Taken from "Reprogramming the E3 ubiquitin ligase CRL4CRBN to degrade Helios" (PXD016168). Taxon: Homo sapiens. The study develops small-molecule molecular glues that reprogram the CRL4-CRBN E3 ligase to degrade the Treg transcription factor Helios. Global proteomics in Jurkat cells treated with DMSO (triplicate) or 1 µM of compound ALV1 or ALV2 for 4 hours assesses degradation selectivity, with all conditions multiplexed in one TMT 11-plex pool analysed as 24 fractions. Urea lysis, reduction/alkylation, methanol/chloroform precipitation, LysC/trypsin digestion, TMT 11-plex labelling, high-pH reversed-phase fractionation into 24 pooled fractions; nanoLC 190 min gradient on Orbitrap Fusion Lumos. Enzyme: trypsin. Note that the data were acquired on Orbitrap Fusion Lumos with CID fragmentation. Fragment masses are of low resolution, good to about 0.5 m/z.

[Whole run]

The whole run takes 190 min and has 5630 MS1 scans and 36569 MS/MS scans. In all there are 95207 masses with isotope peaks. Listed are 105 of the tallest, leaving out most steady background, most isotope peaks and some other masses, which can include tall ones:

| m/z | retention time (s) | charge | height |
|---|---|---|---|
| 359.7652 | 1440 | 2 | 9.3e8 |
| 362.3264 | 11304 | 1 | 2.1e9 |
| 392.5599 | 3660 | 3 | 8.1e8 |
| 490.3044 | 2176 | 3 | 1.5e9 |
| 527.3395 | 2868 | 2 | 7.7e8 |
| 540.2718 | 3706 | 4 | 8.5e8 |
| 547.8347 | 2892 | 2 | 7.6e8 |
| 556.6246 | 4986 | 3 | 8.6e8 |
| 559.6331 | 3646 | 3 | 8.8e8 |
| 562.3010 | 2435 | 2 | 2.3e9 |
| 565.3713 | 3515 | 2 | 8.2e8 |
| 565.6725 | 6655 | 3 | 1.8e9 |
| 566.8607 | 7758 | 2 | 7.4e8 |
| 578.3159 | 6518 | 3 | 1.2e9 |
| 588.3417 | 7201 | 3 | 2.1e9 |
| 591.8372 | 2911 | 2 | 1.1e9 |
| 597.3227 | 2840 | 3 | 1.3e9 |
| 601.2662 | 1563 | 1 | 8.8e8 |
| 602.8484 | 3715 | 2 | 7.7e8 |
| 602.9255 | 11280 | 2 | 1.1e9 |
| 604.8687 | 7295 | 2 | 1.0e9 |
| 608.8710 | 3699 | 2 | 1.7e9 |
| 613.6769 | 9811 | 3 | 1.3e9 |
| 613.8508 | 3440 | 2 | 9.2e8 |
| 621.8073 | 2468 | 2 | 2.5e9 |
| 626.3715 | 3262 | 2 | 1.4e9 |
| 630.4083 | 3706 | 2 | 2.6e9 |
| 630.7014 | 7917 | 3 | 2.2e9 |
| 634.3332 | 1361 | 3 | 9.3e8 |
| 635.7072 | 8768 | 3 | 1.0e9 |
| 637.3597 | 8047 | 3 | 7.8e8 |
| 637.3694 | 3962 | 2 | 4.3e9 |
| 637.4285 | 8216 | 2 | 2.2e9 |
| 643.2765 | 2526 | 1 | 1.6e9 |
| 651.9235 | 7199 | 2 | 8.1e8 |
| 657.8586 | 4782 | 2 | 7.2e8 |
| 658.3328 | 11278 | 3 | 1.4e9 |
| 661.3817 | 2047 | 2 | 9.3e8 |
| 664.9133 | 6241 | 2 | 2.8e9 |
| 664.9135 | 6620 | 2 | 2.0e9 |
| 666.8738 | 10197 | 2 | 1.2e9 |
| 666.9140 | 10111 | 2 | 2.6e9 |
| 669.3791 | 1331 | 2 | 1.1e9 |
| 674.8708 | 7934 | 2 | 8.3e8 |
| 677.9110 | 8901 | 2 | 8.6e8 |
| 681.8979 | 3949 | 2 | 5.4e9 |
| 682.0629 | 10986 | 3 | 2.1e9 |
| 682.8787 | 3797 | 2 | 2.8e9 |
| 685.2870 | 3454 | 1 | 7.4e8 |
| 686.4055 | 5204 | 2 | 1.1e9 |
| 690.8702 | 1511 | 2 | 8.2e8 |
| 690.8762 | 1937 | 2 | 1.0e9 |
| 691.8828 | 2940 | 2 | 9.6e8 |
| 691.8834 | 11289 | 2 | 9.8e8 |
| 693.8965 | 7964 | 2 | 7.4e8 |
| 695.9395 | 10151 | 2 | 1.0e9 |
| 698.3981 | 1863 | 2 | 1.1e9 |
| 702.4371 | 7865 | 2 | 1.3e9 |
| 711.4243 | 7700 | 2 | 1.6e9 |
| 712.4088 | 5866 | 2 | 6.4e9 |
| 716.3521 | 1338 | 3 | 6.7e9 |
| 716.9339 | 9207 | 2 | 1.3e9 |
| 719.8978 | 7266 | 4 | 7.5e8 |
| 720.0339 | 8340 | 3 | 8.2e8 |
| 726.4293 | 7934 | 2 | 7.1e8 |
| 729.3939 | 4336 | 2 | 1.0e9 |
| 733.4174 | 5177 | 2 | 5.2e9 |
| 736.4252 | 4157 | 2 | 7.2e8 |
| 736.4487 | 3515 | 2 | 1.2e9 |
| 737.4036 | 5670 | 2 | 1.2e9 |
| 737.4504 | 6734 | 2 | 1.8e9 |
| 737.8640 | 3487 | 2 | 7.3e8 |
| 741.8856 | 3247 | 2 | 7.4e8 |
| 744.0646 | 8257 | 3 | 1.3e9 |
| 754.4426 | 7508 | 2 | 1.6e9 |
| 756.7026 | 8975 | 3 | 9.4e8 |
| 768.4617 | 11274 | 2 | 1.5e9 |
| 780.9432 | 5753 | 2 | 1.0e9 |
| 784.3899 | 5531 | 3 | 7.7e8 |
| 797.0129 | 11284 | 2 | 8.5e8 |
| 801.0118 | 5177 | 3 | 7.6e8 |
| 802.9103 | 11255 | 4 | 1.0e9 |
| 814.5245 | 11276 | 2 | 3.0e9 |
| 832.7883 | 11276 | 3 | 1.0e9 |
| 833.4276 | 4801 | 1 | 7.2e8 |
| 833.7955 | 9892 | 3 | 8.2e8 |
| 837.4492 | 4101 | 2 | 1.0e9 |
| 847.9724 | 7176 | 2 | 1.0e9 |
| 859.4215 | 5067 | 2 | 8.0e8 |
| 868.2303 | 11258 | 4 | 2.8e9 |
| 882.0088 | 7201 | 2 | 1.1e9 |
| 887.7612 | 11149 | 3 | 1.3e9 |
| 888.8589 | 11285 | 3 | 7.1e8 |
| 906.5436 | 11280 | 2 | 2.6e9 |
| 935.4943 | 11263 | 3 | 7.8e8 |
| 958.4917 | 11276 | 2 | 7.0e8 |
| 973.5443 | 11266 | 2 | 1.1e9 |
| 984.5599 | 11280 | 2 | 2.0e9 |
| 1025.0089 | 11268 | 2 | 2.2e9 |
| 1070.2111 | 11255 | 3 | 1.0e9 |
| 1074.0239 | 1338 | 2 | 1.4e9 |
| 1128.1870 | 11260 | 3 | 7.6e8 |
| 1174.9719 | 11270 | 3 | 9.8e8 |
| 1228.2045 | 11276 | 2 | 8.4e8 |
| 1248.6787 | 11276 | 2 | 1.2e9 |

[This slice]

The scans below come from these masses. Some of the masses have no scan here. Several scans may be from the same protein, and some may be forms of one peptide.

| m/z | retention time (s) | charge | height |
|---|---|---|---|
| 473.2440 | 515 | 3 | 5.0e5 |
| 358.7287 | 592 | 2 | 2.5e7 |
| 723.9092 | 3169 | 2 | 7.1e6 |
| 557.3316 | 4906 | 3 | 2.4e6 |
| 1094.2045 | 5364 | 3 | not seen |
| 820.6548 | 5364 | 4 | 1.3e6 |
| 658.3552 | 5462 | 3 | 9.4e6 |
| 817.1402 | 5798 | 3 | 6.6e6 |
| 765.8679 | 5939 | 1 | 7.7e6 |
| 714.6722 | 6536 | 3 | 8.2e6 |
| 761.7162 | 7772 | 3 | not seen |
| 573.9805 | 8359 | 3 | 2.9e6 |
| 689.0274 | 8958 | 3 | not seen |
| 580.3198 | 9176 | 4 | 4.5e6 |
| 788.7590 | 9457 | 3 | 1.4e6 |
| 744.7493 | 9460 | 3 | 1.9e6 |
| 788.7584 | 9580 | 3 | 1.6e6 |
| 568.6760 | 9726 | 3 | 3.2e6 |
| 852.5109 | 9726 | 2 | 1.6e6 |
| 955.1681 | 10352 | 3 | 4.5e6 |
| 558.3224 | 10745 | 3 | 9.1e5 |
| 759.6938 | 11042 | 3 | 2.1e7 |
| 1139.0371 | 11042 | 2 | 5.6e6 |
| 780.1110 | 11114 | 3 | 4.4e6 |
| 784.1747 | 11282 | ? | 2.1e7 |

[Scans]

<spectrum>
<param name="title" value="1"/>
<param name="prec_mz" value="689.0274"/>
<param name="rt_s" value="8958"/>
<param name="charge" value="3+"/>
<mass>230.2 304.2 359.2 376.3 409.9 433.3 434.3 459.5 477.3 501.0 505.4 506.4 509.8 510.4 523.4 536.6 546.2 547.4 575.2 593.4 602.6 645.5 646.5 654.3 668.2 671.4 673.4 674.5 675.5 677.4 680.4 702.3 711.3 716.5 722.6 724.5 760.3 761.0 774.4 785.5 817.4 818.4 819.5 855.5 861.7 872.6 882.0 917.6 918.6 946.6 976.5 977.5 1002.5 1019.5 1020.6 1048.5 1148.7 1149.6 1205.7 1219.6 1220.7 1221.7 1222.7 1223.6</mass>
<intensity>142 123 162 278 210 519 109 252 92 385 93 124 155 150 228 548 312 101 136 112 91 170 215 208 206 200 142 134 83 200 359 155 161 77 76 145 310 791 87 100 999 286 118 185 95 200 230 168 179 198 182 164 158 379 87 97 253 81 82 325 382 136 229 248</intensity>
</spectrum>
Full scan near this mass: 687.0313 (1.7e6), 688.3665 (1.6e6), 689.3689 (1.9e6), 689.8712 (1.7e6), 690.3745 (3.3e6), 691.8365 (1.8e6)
Possible sequences:
- [+229.1629]-VFAAEAVTADSEVLEER [99%]
Source protein: Complex I assembly factor TIMMDC1, mitochondrial (TIMMDC1, Q9NPL8)
Explained peaks: 304.2 y2; 433.3 y3; 434.3 y3 M+1; 501.0 b8-H2O 2+; 509.8 b8 2+; 536.6 b9-H2O 2+; 546.2 y4; 575.2 y10 2+; 645.5 y5; 646.5 b11 2+; 711.3 b12 2+; 724.5 y13 2+; 760.3 b13 2+ or y14 2+; 774.4 y6; 872.6 b15-H2O 2+; 917.6 b7; 976.5 y8; 1148.7 y10; 1149.6 y10 M+1

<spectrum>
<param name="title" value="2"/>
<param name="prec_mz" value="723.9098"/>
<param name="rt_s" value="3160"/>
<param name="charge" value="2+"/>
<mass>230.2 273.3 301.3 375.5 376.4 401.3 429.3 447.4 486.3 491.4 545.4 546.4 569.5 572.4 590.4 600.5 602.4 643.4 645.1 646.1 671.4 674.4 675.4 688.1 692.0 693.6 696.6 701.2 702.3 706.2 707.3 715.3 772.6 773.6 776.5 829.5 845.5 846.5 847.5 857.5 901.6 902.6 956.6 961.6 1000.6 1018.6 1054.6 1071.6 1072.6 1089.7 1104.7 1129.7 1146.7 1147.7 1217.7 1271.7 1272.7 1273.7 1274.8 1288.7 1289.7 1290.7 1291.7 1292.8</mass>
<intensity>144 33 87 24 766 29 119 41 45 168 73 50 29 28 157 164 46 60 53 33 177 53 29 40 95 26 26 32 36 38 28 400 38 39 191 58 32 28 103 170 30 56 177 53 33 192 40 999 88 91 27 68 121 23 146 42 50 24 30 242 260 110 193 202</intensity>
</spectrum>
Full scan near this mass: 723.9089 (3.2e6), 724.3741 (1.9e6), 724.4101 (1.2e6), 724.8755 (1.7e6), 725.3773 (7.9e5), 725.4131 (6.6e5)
Possible sequences:
- [+229.1629]-AQGNAWVDK[+229.1629] [99%]
Source protein: Jerky protein homolog (JRK, O75564)
Explained peaks: 273.3 a1; 301.3 b1; 376.4 y1; 401.3 a2; 429.3 b2; 486.3 b3; 491.4 y2; 590.4 y3; 600.5 b4; 643.4 a5; 671.4 b5; 715.3 precursor-H2O 2+; 776.5 y4; 847.5 y5; 857.5 b6; 956.6 b7; 961.6 y6; 1000.6 y7-H2O; 1018.6 y7; 1054.6 b8-NH3; 1071.6 b8; 1072.6 b8 M+1; 1129.7 y8-NH3; 1146.7 y8; 1147.7 y8 M+1

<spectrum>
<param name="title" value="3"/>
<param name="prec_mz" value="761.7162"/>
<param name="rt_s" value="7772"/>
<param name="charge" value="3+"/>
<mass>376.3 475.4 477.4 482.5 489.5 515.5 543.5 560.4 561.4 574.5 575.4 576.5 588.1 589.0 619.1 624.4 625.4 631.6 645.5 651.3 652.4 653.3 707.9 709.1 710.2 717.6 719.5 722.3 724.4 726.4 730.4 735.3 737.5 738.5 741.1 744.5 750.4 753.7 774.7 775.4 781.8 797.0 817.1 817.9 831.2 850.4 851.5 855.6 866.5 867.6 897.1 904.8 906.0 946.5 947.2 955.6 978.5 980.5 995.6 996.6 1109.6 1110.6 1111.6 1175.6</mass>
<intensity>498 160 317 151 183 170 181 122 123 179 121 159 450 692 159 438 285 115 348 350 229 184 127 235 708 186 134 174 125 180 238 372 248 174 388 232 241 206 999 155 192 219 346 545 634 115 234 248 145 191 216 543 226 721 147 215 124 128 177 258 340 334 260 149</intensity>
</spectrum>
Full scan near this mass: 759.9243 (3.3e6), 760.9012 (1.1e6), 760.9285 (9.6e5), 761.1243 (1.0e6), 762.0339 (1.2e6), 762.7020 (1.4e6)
Possible sequences:
- [+229.1629]-YMELTIEPVQQAGC[+57.0215]SATR [90%]
Source protein: Transmembrane protein 44 (TMEM44, Q2T9K0)
Explained peaks: 588.1 y11 2+; 651.3 y6; 709.1 y13 2+; 717.6 b10 2+; 722.3 y7; 817.1 b12 2+; 850.4 y8; 867.6 b5; 978.5 y9; 980.5 b6; 1109.6 b7

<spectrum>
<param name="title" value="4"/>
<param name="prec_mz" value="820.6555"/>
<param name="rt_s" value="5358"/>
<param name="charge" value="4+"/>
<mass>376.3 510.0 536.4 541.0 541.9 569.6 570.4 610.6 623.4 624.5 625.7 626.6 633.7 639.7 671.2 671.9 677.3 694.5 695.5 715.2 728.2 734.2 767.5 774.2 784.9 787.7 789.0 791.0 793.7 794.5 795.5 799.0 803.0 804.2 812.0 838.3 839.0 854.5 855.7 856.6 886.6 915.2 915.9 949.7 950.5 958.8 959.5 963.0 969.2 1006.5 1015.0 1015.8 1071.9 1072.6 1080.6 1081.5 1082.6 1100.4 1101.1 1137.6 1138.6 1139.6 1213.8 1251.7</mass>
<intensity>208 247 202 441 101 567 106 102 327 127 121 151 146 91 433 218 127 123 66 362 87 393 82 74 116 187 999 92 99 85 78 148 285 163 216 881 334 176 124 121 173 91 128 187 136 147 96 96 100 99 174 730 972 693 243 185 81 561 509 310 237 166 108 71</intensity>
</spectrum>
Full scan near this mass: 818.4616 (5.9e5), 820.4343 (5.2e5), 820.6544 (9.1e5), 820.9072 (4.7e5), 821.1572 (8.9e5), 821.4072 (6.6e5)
Possible sequences:
- [+229.1629]-GSNTSWRPGTGSEQPGSILGPEC[+57.0215]ASC[+57.0215]K[+229.1629] isolated at M+1 [95%]
Source protein: RING finger protein 37 (UBOX5, O94941)
Explained peaks: 376.3 y1; 510.0 b7 2+; 536.4 y2; 541.0 y7 2+; 569.6 y8 2+; 623.4 y3; 624.5 y3 M+1; 694.5 y4; 695.5 y4 M+1; 774.2 b13 2+; 803.0 y13 2+; 838.3 b14 2+; 854.5 y5; 855.7 y5 M+1; 886.6 b15 2+; 915.2 b16 2+; 949.7 b17-H2O 2+; 958.8 b17 2+; 1015.0 b18 2+; 1071.9 b19 2+; 1080.6 y7; 1081.5 y7 M+1; 1100.4 b20 2+; 1137.6 y8; 1138.6 y8 M+1

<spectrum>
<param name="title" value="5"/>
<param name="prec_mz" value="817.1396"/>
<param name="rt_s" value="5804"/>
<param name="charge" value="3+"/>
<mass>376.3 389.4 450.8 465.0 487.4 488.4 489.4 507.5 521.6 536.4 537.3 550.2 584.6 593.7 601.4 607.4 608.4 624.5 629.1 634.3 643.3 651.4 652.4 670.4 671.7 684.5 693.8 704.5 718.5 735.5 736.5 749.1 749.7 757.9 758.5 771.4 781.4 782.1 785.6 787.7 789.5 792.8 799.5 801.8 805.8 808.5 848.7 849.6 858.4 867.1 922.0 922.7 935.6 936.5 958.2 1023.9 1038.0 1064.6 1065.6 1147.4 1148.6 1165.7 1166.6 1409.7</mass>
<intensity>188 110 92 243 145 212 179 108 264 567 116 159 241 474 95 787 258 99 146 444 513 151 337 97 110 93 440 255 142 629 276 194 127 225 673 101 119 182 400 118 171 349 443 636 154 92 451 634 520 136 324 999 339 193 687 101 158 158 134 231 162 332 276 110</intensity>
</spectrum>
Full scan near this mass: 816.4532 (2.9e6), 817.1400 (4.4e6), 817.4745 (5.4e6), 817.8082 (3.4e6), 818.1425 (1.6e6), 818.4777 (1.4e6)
Possible sequences:
- [+229.1629]-K[+229.1629]VNQIGSVTESLQAC[+57.0215]K[+229.1629] [70%]
- [+229.1629]-K[+229.1629]VNQIGSVTESIQAC[+57.0215]K[+229.1629] [30%]
Source protein: Alpha-enolase (ENO1, P06733) (or a close relative)
Explained peaks, taking the likeliest candidate: 376.3 y1; 465.0 b4 2+; 521.6 b5 2+; 536.4 y2; 537.3 y2 M+1; 593.7 b7 2+; 607.4 y3; 608.4 y3 M+1; 643.3 b8 2+; 684.5 b9-H2O 2+; 693.8 b9 2+; 735.5 y4; 736.5 y4 M+1; 749.1 b10-H2O 2+; 801.8 b11 2+; 848.7 y5; 858.4 b12 2+; 922.0 b13 2+; 935.6 y6; 936.5 y6 M+1; 1038.0 b15 2+; 1064.6 y7; 1065.6 y7 M+1; 1165.7 y8; 1166.6 y8 M+1

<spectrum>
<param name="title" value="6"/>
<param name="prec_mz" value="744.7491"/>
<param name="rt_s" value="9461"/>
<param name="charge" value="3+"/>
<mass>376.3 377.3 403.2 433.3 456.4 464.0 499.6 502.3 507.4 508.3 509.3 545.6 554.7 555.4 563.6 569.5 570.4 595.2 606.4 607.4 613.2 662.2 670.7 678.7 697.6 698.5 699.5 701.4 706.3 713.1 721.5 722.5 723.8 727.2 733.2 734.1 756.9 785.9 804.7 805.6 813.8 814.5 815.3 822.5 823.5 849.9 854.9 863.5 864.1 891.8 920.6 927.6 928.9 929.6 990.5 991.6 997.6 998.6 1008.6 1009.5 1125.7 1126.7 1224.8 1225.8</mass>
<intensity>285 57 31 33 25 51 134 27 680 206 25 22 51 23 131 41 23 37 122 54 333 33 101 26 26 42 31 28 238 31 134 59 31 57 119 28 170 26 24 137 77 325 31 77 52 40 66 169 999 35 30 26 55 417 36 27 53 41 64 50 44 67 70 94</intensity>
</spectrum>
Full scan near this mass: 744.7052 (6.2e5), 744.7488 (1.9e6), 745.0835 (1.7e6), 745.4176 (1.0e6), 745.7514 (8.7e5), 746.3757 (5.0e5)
Possible sequences:
- [+229.1629]-LLLENNAQVDATDVMK[+229.1629] [99%]
Source protein: Inversin (INVS, Q9Y283)
Explained peaks: 376.3 y1; 377.3 y1 M+1; 456.4 b2; 499.6 b7 2+; 507.4 y2; 508.3 y2 M+1; 563.6 b8 2+; 569.5 b3; 606.4 y3; 607.4 y3 M+1; 613.2 b9 2+; 670.7 b10 2+; 698.5 b4; 706.3 b11 2+; 721.5 y4; 722.5 y4 M+1; 756.9 b12 2+; 822.5 y5; 823.5 y5 M+1; 863.5 b14 2+; 990.5 y7-H2O; 997.6 b7; 998.6 b7 M+1; 1008.6 y7; 1009.5 y7 M+1; 1125.7 b8; 1224.8 b9

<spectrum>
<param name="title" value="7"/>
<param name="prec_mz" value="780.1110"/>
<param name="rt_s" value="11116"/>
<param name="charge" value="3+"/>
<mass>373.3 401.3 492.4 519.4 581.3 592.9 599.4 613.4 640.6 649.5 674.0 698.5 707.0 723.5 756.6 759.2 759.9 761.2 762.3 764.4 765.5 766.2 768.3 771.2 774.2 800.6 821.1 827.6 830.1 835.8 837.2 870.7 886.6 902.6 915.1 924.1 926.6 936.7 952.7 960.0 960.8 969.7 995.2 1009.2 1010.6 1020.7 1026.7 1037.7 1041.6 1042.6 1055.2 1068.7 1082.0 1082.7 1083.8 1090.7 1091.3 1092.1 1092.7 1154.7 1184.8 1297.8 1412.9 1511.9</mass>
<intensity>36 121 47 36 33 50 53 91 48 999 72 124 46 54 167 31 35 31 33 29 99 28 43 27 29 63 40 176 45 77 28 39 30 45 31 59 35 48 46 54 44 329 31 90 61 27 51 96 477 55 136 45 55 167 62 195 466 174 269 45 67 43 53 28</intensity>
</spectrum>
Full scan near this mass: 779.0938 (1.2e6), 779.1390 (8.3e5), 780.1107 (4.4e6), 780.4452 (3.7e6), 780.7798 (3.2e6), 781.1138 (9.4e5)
Possible sequences:
- [+229.1629]-GNPTVEVDLFTSK[+229.1629]GLFR [99%]
Source protein: Alpha-enolase (ENO1, P06733)
Explained peaks: 373.3 a2; 401.3 b2; 492.4 y4; 519.4 y7 2+; 592.9 y8 2+; 599.4 b4; 649.5 y9 2+; 698.5 b5; 707.0 y10 2+; 756.6 y11 2+; 821.1 y12 2+; 827.6 b6; 870.7 y13 2+; 915.1 b13-H2O 2+; 924.1 b13 2+; 926.6 b7; 936.7 y6; 952.7 b14 2+; 969.7 y15 2+; 1009.2 b15 2+; 1020.7 y7-NH3; 1026.7 y16 2+; 1037.7 y7; 1041.6 b8; 1042.6 b8 M+1; 1082.7 b16 2+; 1154.7 b9; 1184.8 y8; 1297.8 y9; 1412.9 y10; 1511.9 y11

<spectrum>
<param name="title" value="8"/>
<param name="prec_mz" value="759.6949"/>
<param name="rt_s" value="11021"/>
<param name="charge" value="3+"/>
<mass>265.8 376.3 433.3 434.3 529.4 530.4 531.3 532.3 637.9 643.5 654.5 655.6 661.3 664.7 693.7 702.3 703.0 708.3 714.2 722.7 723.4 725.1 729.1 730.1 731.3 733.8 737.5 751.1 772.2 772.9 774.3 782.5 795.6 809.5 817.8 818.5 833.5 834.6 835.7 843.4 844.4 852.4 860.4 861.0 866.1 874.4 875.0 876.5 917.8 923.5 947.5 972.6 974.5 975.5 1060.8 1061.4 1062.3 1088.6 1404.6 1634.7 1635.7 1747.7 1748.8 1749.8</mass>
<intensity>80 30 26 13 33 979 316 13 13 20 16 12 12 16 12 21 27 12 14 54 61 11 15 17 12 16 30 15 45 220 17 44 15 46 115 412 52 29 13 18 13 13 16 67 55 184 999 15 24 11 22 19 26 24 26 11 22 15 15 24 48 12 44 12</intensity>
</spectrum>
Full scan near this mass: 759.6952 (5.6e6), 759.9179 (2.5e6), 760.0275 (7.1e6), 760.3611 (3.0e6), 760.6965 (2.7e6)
Possible sequences:
- NPDGTMNLMNWEC[+57.0215]AIPGK[+229.1629] [99%]
Source protein: SUMO-conjugating enzyme UBC9 (UBE2I, P63279)
Explained peaks: 265.8 y3 2+; 376.3 y1; 433.3 y2; 530.4 y3; 531.3 y3 M+1; 643.5 y4; 772.9 b13-H2O 2+; 782.5 b13 2+; 817.8 b14 2+; 874.4 b15 2+ or y6; 947.5 y14 2+; 974.5 b9; 1634.7 b14

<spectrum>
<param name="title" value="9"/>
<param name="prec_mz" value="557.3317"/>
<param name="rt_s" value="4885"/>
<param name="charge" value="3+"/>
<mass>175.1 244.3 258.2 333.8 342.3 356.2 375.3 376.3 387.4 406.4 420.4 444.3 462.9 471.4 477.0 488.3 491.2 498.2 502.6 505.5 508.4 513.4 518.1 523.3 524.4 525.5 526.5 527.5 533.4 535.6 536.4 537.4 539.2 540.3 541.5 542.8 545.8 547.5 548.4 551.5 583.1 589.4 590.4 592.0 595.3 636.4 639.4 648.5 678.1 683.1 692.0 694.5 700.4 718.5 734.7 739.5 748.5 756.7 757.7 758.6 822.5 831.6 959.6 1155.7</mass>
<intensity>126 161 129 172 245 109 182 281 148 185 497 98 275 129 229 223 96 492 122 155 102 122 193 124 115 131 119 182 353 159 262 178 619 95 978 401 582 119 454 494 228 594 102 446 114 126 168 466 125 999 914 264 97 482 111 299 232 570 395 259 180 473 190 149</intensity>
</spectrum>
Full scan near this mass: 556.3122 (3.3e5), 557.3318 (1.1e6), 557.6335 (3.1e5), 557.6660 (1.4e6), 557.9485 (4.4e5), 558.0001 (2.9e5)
Possible sequences:
- [+229.1629]-REPVQLETLSIR [99%]
Source protein: Small nuclear ribonucleoprotein Sm D1 (SNRPD1, P62314)
Explained peaks: 175.1 y1; 258.2 b2 2+; 356.2 b4 2+; 375.3 y3; 420.4 b5 2+; 471.4 y4-NH3 or y8-H2O 2+; 477.0 b6 2+; 488.3 y4; 541.5 b7 2+; 551.5 precursor-H2O 3+; 583.1 b8-H2O 2+; 589.4 y5; 590.4 y5 M+1; 592.0 b8 2+; 595.3 b3-NH3; 639.4 b9-H2O 2+; 648.5 b9 2+; 683.1 b10-H2O 2+; 692.0 b10 2+; 694.5 b4-NH3; 718.5 y6; 739.5 b11-H2O 2+; 748.5 b11 2+; 822.5 b5-NH3; 831.6 y7; 959.6 y8; 1155.7 y10

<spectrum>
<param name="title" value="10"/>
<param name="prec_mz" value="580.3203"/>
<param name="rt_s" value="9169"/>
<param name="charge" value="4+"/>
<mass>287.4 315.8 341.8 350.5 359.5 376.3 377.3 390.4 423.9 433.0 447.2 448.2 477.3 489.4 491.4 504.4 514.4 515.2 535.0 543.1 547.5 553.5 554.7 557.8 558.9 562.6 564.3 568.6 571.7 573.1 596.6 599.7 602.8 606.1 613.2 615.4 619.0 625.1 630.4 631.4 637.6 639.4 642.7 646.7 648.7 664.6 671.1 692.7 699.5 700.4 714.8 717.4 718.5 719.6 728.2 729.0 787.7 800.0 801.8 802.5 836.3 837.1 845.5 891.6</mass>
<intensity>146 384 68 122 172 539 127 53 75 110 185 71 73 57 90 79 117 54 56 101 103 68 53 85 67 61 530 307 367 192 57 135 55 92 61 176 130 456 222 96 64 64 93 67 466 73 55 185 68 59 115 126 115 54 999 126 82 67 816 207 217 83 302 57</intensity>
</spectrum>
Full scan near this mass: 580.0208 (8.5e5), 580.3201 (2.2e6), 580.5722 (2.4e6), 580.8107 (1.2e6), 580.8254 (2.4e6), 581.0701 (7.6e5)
Possible sequences:
- [+229.1629]-YPSLSLHGIEGAFSGS[-18.0106]GAK[+229.1629] [65%]
- [+229.1629]-YPSLSLHGIEGAFS[-18.0106]GSGAK[+229.1629] [25%]
Source protein: Cytosolic non-specific dipeptidase (CNDP2, Q96KP4)
Explained peaks, taking the likeliest candidate: 287.4 y4 2+; 315.8 y5 2+; 359.5 y6 2+; 376.3 y1; 377.3 y1 M+1; 433.0 y7 2+; 447.2 y2; 448.2 y2 M+1; 504.4 y3; 514.4 b7 2+; 543.1 b8 2+; 630.4 y5; 631.4 y5 M+1; 692.7 b11 2+; 699.5 y6-H2O; 714.8 y13 2+; 717.4 y6; 728.2 b12 2+; 801.8 b13 2+

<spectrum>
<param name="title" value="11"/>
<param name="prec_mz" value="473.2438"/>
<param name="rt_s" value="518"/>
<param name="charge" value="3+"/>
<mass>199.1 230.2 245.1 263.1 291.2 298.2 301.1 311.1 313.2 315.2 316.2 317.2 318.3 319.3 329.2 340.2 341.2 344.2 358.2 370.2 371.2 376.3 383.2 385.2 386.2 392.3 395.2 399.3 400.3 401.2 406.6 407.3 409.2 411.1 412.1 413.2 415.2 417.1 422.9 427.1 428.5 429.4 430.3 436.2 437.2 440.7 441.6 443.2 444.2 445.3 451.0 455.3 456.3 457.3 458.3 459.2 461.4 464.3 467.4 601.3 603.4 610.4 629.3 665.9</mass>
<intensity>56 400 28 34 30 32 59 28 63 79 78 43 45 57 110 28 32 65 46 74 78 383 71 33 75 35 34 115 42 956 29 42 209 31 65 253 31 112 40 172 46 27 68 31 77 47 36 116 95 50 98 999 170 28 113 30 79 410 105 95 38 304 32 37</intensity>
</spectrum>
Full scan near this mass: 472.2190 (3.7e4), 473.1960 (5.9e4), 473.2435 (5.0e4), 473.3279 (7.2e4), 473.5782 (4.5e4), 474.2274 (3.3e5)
Possible sequences: no peptide assigned

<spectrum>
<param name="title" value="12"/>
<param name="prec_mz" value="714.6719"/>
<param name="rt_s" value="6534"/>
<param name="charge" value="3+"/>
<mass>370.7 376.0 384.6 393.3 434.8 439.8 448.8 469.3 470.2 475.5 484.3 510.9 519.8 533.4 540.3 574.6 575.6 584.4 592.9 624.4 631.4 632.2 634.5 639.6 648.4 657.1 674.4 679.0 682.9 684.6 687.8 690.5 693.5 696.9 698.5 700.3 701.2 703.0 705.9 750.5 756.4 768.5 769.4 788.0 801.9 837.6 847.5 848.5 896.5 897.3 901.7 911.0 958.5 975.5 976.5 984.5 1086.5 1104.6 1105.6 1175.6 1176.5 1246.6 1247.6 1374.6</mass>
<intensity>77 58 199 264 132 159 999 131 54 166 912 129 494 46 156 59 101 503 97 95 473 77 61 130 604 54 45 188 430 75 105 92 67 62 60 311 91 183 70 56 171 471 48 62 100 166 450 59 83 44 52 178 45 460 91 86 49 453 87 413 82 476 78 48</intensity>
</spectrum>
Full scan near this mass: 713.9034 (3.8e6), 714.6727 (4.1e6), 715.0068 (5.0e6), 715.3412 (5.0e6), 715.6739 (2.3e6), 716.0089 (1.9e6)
Possible sequences:
- [+229.1629]-QSADHQAAEQFC[+57.0215]AFFR [99%]
Source protein: Jerky protein homolog (JRK, O75564)
Explained peaks: 384.6 b5 2+; 448.8 b6 2+; 469.3 y3; 470.2 y3 M+1; 484.3 b7 2+; 510.9 b8-H2O 2+; 519.8 b8 2+; 540.3 y4; 575.6 b9-H2O 2+; 584.4 b9 2+; 631.4 b4; 632.2 b4 M+1; 648.4 b10 2+; 679.0 y11-H2O 2+; 687.8 y11 2+; 700.3 y5; 701.2 y5 M+1; 750.5 b5-H2O; 756.4 y12 2+; 768.5 b5; 769.4 b5 M+1; 801.9 b12 2+; 837.6 b13 2+; 847.5 y6; 848.5 y6 M+1; 896.5 b6; 911.0 b14 2+; 958.5 y7-NH3; 975.5 y7; 976.5 y7 M+1; 984.5 b15 2+; 1086.5 y8-H2O; 1104.6 y8; 1105.6 y8 M+1; 1175.6 y9; 1176.5 y9 M+1; 1246.6 y10; 1247.6 y10 M+1; 1374.6 y11

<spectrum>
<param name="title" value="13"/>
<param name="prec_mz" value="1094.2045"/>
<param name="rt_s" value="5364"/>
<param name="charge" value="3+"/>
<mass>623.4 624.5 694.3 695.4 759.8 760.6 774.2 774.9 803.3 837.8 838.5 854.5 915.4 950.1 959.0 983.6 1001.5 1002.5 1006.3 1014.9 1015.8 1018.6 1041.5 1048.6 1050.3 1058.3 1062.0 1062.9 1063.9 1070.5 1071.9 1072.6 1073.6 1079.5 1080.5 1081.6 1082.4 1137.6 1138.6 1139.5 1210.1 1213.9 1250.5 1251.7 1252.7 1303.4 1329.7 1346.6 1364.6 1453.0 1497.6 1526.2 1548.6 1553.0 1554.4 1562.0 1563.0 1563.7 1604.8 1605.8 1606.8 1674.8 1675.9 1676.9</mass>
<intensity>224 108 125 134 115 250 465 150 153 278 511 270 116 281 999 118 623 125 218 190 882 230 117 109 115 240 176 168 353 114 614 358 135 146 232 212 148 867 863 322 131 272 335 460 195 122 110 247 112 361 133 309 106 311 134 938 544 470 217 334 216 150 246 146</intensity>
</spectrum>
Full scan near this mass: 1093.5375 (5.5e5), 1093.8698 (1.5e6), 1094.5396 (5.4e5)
Possible sequences:
- [+229.1629]-GSN[+0.9840]TSWRPGTGSEQPGSILGPEC[+57.0215]ASC[+57.0215]K[+229.1629] isolated at M+1 [50%]
- [+229.1629]-GSNTSWRPGTGSEQPGSILGPEC[+57.0215]ASC[+57.0215]K[+229.1629] isolated at M+2 [30%]
- [+229.1629]-GSNTSWRPGTGSEQ[+0.9840]PGSILGPEC[+57.0215]ASC[+57.0215]K[+229.1629] isolated at M+1 [10%]
Source protein: RING finger protein 37 (UBOX5, O94941)
Explained peaks, taking the likeliest candidate: 623.4 y3; 624.5 y3 M+1; 694.3 y4; 774.2 b13 2+; 803.3 y13 2+; 838.5 b14 2+; 854.5 y5; 915.4 b16 2+; 950.1 b17-H2O 2+; 959.0 b17 2+; 983.6 y6; 1001.5 b7-H2O; 1002.5 b7-H2O M+1; 1015.8 b18 2+; 1071.9 b19 2+; 1080.5 y7; 1137.6 y8; 1213.9 b22 2+; 1250.5 y9; 1453.0 b26 2+; 1497.6 y26 2+; 1604.8 y13; 1675.9 b14; 1676.9 b14 M+1

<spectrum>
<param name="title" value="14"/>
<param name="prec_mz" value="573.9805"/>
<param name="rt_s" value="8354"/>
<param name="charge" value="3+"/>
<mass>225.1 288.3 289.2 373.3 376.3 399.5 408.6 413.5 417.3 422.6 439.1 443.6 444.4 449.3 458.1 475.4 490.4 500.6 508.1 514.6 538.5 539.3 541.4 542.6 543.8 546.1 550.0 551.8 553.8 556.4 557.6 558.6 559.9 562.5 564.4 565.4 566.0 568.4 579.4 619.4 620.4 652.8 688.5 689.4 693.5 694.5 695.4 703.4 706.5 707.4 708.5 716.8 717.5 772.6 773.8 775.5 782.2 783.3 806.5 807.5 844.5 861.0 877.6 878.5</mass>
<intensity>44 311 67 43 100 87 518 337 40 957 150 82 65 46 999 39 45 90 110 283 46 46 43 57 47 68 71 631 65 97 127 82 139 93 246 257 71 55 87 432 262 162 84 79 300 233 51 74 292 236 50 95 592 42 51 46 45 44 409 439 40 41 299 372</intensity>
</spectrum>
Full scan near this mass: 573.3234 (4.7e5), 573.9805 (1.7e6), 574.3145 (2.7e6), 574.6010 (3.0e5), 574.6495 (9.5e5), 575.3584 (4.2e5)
Possible sequences:
- [+229.1629]-FIESHALEFELR [99%]
Source protein: Transcriptional adapter 2-alpha (TADA2A, O75478)
Explained peaks: 288.3 y2; 417.3 y3; 422.6 b5 2+; 458.1 b6 2+; 490.4 b2; 508.1 y8 2+; 514.6 b7 2+; 551.8 y9 2+; 564.4 y4; 619.4 b3; 652.8 b9 2+; 688.5 b4-H2O; 693.5 y5; 706.5 b4; 716.8 b10 2+; 806.5 y6; 877.6 y7

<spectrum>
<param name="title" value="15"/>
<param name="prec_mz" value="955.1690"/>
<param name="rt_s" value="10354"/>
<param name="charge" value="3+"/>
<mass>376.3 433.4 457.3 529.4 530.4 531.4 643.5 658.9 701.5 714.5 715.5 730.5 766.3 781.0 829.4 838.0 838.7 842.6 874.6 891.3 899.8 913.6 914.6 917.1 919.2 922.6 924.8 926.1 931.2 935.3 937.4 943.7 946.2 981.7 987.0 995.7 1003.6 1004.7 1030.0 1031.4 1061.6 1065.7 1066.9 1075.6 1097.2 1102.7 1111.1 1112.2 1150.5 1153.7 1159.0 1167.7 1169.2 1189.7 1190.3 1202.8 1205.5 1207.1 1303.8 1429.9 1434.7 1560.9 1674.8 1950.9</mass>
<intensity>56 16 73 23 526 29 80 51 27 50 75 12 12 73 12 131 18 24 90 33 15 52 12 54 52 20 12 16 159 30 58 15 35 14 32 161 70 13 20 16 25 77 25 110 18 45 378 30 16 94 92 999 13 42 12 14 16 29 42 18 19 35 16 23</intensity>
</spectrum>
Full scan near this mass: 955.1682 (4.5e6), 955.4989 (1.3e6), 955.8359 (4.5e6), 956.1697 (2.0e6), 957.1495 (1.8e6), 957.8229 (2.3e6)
Compared with scan 8, the neutral mass is about 586.42 Da heavier. Recurring here: scan 8's y1, y2, y3 and y4. Shifted by that mass, divided by the ion's charge: scan 8's b9 to 1560.9 (b10 here), b13 2+ to 1075.6 (b14 2+ here), b14 2+ to 1111.1 (b15 2+ here).
Possible sequences:
- [+229.1629]-K[+229.1629]NPDGTMNLMNWEC[+57.0215]AIPGK[+229.1629] [99%]
Source protein: SUMO-conjugating enzyme UBC9 (UBE2I, P63279)
Explained peaks: 376.3 y1; 433.4 y2; 457.3 b4 2+; 530.4 y3; 531.4 y3 M+1; 643.5 y4; 658.9 b8 2+; 701.5 b2; 714.5 y5; 715.5 b9 2+; 781.0 b10 2+; 838.0 b11 2+; 874.6 y6; 913.6 b4; 914.6 b4 M+1; 931.2 b12 2+; 995.7 b13 2+; 1003.6 y7; 1004.7 y7 M+1; 1075.6 b14 2+; 1111.1 b15 2+; 1159.0 b16-H2O 2+ or b16-NH3 2+; 1167.7 b16 2+; 1189.7 y8; 1207.1 b17-H2O 2+; 1303.8 y9; 1429.9 b9; 1434.7 y10; 1560.9 b10; 1674.8 b11; 1950.9 y15

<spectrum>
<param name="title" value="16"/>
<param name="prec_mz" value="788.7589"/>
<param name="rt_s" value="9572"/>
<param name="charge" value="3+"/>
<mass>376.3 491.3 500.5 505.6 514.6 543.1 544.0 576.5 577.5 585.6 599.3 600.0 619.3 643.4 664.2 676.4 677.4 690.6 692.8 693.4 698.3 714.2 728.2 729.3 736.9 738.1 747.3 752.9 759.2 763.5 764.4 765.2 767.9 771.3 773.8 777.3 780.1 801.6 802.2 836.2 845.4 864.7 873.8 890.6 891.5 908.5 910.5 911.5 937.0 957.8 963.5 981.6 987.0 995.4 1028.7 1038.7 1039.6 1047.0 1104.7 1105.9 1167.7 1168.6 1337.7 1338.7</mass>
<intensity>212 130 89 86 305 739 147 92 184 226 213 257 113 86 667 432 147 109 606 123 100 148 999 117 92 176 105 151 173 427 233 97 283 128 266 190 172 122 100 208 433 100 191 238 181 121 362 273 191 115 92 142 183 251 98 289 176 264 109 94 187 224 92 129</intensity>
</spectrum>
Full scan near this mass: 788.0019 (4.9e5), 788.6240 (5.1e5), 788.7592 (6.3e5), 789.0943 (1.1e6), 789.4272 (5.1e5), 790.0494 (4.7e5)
Possible sequences:
- [+229.1629]-YPSLSLHGIEGAFSGS[+27.9949]GAK[+229.1629] [85%]
Source protein: Cytosolic non-specific dipeptidase (CNDP2, Q96KP4)
Explained peaks: 376.3 y1; 491.3 y8 2+; 514.6 b7 2+; 543.1 b8 2+; 577.5 b3; 599.3 b9 2+; 619.3 y4; 664.2 b10 2+; 676.4 y5; 677.4 y5 M+1; 692.8 b11 2+; 728.2 b12 2+; 738.1 y13 2+; 763.5 y6; 764.4 y6 M+1; 801.6 b13 2+; 845.4 b14 2+; 864.7 b15-H2O 2+; 873.8 b15 2+; 890.6 b6; 910.5 y7; 981.6 y8; 1038.7 y9; 1039.6 y9 M+1; 1167.7 y10; 1337.7 y12

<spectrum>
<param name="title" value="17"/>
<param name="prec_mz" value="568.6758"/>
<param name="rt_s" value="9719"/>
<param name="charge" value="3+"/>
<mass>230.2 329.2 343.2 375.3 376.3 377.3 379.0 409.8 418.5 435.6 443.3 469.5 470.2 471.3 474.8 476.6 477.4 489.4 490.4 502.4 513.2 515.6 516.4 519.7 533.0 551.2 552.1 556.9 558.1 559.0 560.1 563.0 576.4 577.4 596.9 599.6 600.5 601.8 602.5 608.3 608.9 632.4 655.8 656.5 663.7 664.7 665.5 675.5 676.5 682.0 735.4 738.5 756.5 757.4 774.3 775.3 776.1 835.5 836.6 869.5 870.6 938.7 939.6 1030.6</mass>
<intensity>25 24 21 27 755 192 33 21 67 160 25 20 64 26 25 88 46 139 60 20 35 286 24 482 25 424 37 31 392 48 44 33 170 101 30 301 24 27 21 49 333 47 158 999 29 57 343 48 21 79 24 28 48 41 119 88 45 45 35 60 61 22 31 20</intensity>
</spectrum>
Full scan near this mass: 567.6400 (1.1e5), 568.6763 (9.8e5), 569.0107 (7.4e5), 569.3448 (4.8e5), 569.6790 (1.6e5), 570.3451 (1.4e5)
Possible sequences:
- [+229.1629]-EALNVIC[+57.0215]VSLK[+229.1629] [99%]
Source protein: Ral GTPase-activating protein subunit alpha-1 (RALGAPA1, Q6GYQ0)
Explained peaks: 376.3 y1; 377.3 y1 M+1; 418.5 y5 2+; 435.6 b6 2+; 474.8 y6 2+; 489.4 y2; 490.4 y2 M+1; 515.6 b7 2+ or y7-H2O 2+; 576.4 y3; 599.6 b9-H2O 2+; 655.8 b10-H2O 2+; 675.5 y4; 676.5 y4 M+1; 756.5 b5; 835.5 y5; 869.5 b6

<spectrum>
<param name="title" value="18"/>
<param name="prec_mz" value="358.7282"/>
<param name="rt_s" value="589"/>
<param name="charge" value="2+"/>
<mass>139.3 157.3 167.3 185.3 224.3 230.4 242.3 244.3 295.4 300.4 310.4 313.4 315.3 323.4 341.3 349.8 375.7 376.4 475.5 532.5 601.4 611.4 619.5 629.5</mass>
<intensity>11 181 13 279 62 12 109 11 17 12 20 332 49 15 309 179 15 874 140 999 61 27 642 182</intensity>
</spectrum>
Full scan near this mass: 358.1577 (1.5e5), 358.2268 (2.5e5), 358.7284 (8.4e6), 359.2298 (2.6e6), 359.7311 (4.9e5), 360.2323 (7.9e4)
Possible sequences: not identified

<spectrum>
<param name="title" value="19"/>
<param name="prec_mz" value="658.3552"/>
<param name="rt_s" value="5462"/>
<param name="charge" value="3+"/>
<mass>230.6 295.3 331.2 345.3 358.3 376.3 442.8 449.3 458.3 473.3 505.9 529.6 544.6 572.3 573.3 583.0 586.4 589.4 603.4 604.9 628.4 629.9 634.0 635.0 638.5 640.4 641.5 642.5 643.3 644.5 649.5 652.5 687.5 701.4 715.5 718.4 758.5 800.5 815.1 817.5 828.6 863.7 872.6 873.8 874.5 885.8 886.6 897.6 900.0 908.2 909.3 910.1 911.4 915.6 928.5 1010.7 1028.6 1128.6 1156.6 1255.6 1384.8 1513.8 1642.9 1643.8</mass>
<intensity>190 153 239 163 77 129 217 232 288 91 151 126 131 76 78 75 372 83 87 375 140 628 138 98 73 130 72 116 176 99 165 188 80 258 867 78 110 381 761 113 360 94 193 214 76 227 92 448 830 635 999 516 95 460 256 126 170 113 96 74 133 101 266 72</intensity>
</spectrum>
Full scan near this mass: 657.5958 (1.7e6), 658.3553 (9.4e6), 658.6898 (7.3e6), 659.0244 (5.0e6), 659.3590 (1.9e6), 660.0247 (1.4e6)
Possible sequences:
- [+229.1629]-DLQELSIQVEEERR [99%]
Source protein: Zinc finger matrin-type protein 5 (ZMAT5, Q9UDW3)
Explained peaks: 295.3 y4 2+; 331.2 y2; 345.3 b1; 358.3 b4 2+; 458.3 b2; 473.3 y7 2+; 505.9 b7-H2O 2+ or y12 3+; 572.3 y4-NH3; 573.3 y9 2+; 586.4 b3; 589.4 y4; 628.4 b9 2+; 629.9 y10 2+; 652.5 precursor-H2O 3+; 687.5 a4; 701.4 y5-NH3; 715.5 b4; 718.4 y5; 758.5 y12 2+; 800.5 y6-NH3 or a5; 815.1 y13 2+; 817.5 y6; 828.6 b5; 897.6 b6-H2O; 900.0 b13 2+; 915.6 b6; 928.5 y7-NH3; 1010.7 b7-H2O; 1028.6 b7; 1128.6 y9-NH3; 1156.6 b8; 1255.6 b9; 1384.8 b10; 1513.8 b11; 1642.9 b12; 1643.8 b12 M+1

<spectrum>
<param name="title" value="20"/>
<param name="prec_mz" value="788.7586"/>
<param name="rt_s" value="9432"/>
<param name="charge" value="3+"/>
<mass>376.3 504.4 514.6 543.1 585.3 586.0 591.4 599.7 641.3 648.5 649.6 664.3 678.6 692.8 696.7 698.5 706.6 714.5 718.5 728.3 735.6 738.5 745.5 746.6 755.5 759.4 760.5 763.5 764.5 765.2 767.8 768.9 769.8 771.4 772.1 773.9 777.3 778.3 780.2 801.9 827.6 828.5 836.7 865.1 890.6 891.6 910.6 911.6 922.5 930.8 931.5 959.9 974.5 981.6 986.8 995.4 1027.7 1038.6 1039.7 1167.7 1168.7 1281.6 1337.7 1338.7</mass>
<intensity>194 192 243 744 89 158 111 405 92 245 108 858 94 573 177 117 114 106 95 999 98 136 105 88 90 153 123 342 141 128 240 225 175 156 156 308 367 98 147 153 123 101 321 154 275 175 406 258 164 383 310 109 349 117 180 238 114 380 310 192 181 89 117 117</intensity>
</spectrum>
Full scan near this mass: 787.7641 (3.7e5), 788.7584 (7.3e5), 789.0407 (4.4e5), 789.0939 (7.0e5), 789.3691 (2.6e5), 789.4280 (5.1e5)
Same precursor as scan 16, but 2 min earlier. A modification may sit on another residue here, which would move the fragments between the two sites. Recurring here: scan 16's b12 2+, y1, y6, y7, y8, y9, y10 and y12.
Possible sequences:
- [+229.1629]-YPSLSLHGIEGAFS[+27.9949]GSGAK[+229.1629] [90%]
Source protein: Cytosolic non-specific dipeptidase (CNDP2, Q96KP4)
Explained peaks: 376.3 y1; 504.4 y3; 514.6 b7 2+; 543.1 b8 2+; 591.4 y4; 599.7 b9 2+; 648.5 y5; 649.6 y5 M+1; 664.3 b10 2+; 692.8 b11 2+; 728.3 b12 2+; 763.5 y6; 764.5 y6 M+1; 890.6 b6; 891.6 b6 M+1; 910.6 y7; 911.6 y7 M+1; 930.8 b16 2+; 959.9 b17 2+; 981.6 y8; 986.8 y18 2+; 1027.7 b7; 1038.6 y9; 1039.7 y9 M+1; 1167.7 y10; 1337.7 y12; 1338.7 y12 M+1

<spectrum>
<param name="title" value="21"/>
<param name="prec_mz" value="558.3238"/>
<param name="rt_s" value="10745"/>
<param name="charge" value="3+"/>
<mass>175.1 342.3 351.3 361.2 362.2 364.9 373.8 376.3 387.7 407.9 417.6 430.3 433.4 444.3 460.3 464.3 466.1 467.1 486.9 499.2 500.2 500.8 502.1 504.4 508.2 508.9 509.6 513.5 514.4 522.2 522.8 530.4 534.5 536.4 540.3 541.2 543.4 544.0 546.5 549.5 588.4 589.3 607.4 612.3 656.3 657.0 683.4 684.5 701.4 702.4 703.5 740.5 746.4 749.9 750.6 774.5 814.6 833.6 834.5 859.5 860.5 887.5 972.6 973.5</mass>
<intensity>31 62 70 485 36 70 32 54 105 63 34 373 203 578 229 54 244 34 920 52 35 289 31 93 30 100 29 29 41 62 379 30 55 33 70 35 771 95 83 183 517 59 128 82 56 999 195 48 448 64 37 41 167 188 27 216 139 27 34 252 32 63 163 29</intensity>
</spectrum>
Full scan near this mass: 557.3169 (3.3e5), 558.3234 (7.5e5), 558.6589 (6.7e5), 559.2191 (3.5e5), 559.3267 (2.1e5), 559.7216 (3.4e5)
Possible sequences:
- [+229.1629]-QESTALLLQVWR [99%]
Source protein: Inversin (INVS, Q9Y283)
Explained peaks: 175.1 y1; 351.3 y5 2+; 361.2 y2; 362.2 y2 M+1; 407.9 y6 2+; 430.3 b6 2+; 460.3 y3; 464.3 y7 2+; 486.9 b7 2+; 543.4 b8 2+; 588.4 y4; 589.3 y4 M+1; 607.4 b9 2+; 657.0 b10 2+; 683.4 y5-H2O; 701.4 y5; 702.4 y5 M+1; 746.4 b5; 749.9 b11 2+; 814.6 y6; 859.5 b6; 860.5 b6 M+1; 972.6 b7; 973.5 b7 M+1

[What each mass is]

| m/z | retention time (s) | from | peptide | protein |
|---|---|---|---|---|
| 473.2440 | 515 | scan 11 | unknown | - |
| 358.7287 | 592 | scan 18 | unknown | - |
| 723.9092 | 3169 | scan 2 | [+229.1629]-AQGNAWVDK[+229.1629] | JRK |
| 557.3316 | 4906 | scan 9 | [+229.1629]-REPVQLETLSIR | SNRPD1 |
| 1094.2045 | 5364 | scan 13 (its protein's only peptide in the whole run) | [+229.1629]-GSN[+0.9840]TSWRPGTGSEQPGSILGPEC[+57.0215]ASC[+57.0215]K[+229.1629] isolated at M+1 (uncertain) | UBOX5 (rests on one peptide) |
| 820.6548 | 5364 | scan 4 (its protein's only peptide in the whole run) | [+229.1629]-GSNTSWRPGTGSEQPGSILGPEC[+57.0215]ASC[+57.0215]K[+229.1629] isolated at M+1 | UBOX5 (rests on one peptide) |
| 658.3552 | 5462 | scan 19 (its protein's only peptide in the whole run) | [+229.1629]-DLQELSIQVEEERR | ZMAT5 (rests on one peptide) |
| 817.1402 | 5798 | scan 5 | [+229.1629]-K[+229.1629]VNQIGSVTESLQAC[+57.0215]K[+229.1629] (I or L uncertain) | ENO1 (or a close relative) |
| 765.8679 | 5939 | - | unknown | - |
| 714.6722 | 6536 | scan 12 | [+229.1629]-QSADHQAAEQFC[+57.0215]AFFR | JRK |
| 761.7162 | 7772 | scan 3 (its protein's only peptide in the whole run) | [+229.1629]-YMELTIEPVQQAGC[+57.0215]SATR | TMEM44 (rests on one peptide) |
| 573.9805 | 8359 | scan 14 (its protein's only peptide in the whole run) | [+229.1629]-FIESHALEFELR | TADA2A (rests on one peptide) |
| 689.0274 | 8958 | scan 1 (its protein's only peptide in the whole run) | [+229.1629]-VFAAEAVTADSEVLEER | TIMMDC1 (rests on one peptide) |
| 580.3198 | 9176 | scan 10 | [+229.1629]-YPSLSLHGIEGAFSGS[-18.0106]GAK[+229.1629] (site uncertain) | CNDP2 |
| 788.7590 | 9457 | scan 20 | [+229.1629]-YPSLSLHGIEGAFS[+27.9949]GSGAK[+229.1629] | CNDP2 |
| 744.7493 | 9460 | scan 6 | [+229.1629]-LLLENNAQVDATDVMK[+229.1629] | INVS |
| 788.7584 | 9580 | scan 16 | [+229.1629]-YPSLSLHGIEGAFSGS[+27.9949]GAK[+229.1629] | CNDP2 |
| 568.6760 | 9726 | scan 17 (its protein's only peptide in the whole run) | [+229.1629]-EALNVIC[+57.0215]VSLK[+229.1629] | RALGAPA1 (rests on one peptide) |
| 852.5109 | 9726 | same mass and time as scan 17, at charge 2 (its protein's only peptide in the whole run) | [+229.1629]-EALNVIC[+57.0215]VSLK[+229.1629] | RALGAPA1 (rests on one peptide) |
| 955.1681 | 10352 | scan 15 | [+229.1629]-K[+229.1629]NPDGTMNLMNWEC[+57.0215]AIPGK[+229.1629] | UBE2I |
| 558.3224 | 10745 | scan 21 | [+229.1629]-QESTALLLQVWR | INVS |
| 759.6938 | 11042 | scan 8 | NPDGTMNLMNWEC[+57.0215]AIPGK[+229.1629] | UBE2I |
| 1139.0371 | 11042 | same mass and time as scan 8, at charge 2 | NPDGTMNLMNWEC[+57.0215]AIPGK[+229.1629] | UBE2I |
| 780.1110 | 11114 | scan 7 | [+229.1629]-GNPTVEVDLFTSK[+229.1629]GLFR | ENO1 |
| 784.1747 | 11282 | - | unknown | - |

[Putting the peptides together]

- Scans 2 and 12: 2 peptides of Jerky protein homolog (JRK, O75564). These scans cover residues 155-170 and 256-264 of its 556 residues.
- Scans 5 and 7: 2 peptides of Alpha-enolase (ENO1, P06733). These scans cover residues 16-32 and 343-358 of its 434 residues. 1 of the peptides could also come from a close relative.
- Scans 6 and 21: 2 peptides of Inversin (INVS, Q9Y283). These scans cover residues 375-390 and 955-966 of its 1065 residues.
- Scans 8 and 15: 2 peptides of SUMO-conjugating enzyme UBC9 (UBE2I, P63279). These scans cover residues 30-48 of its 158 residues.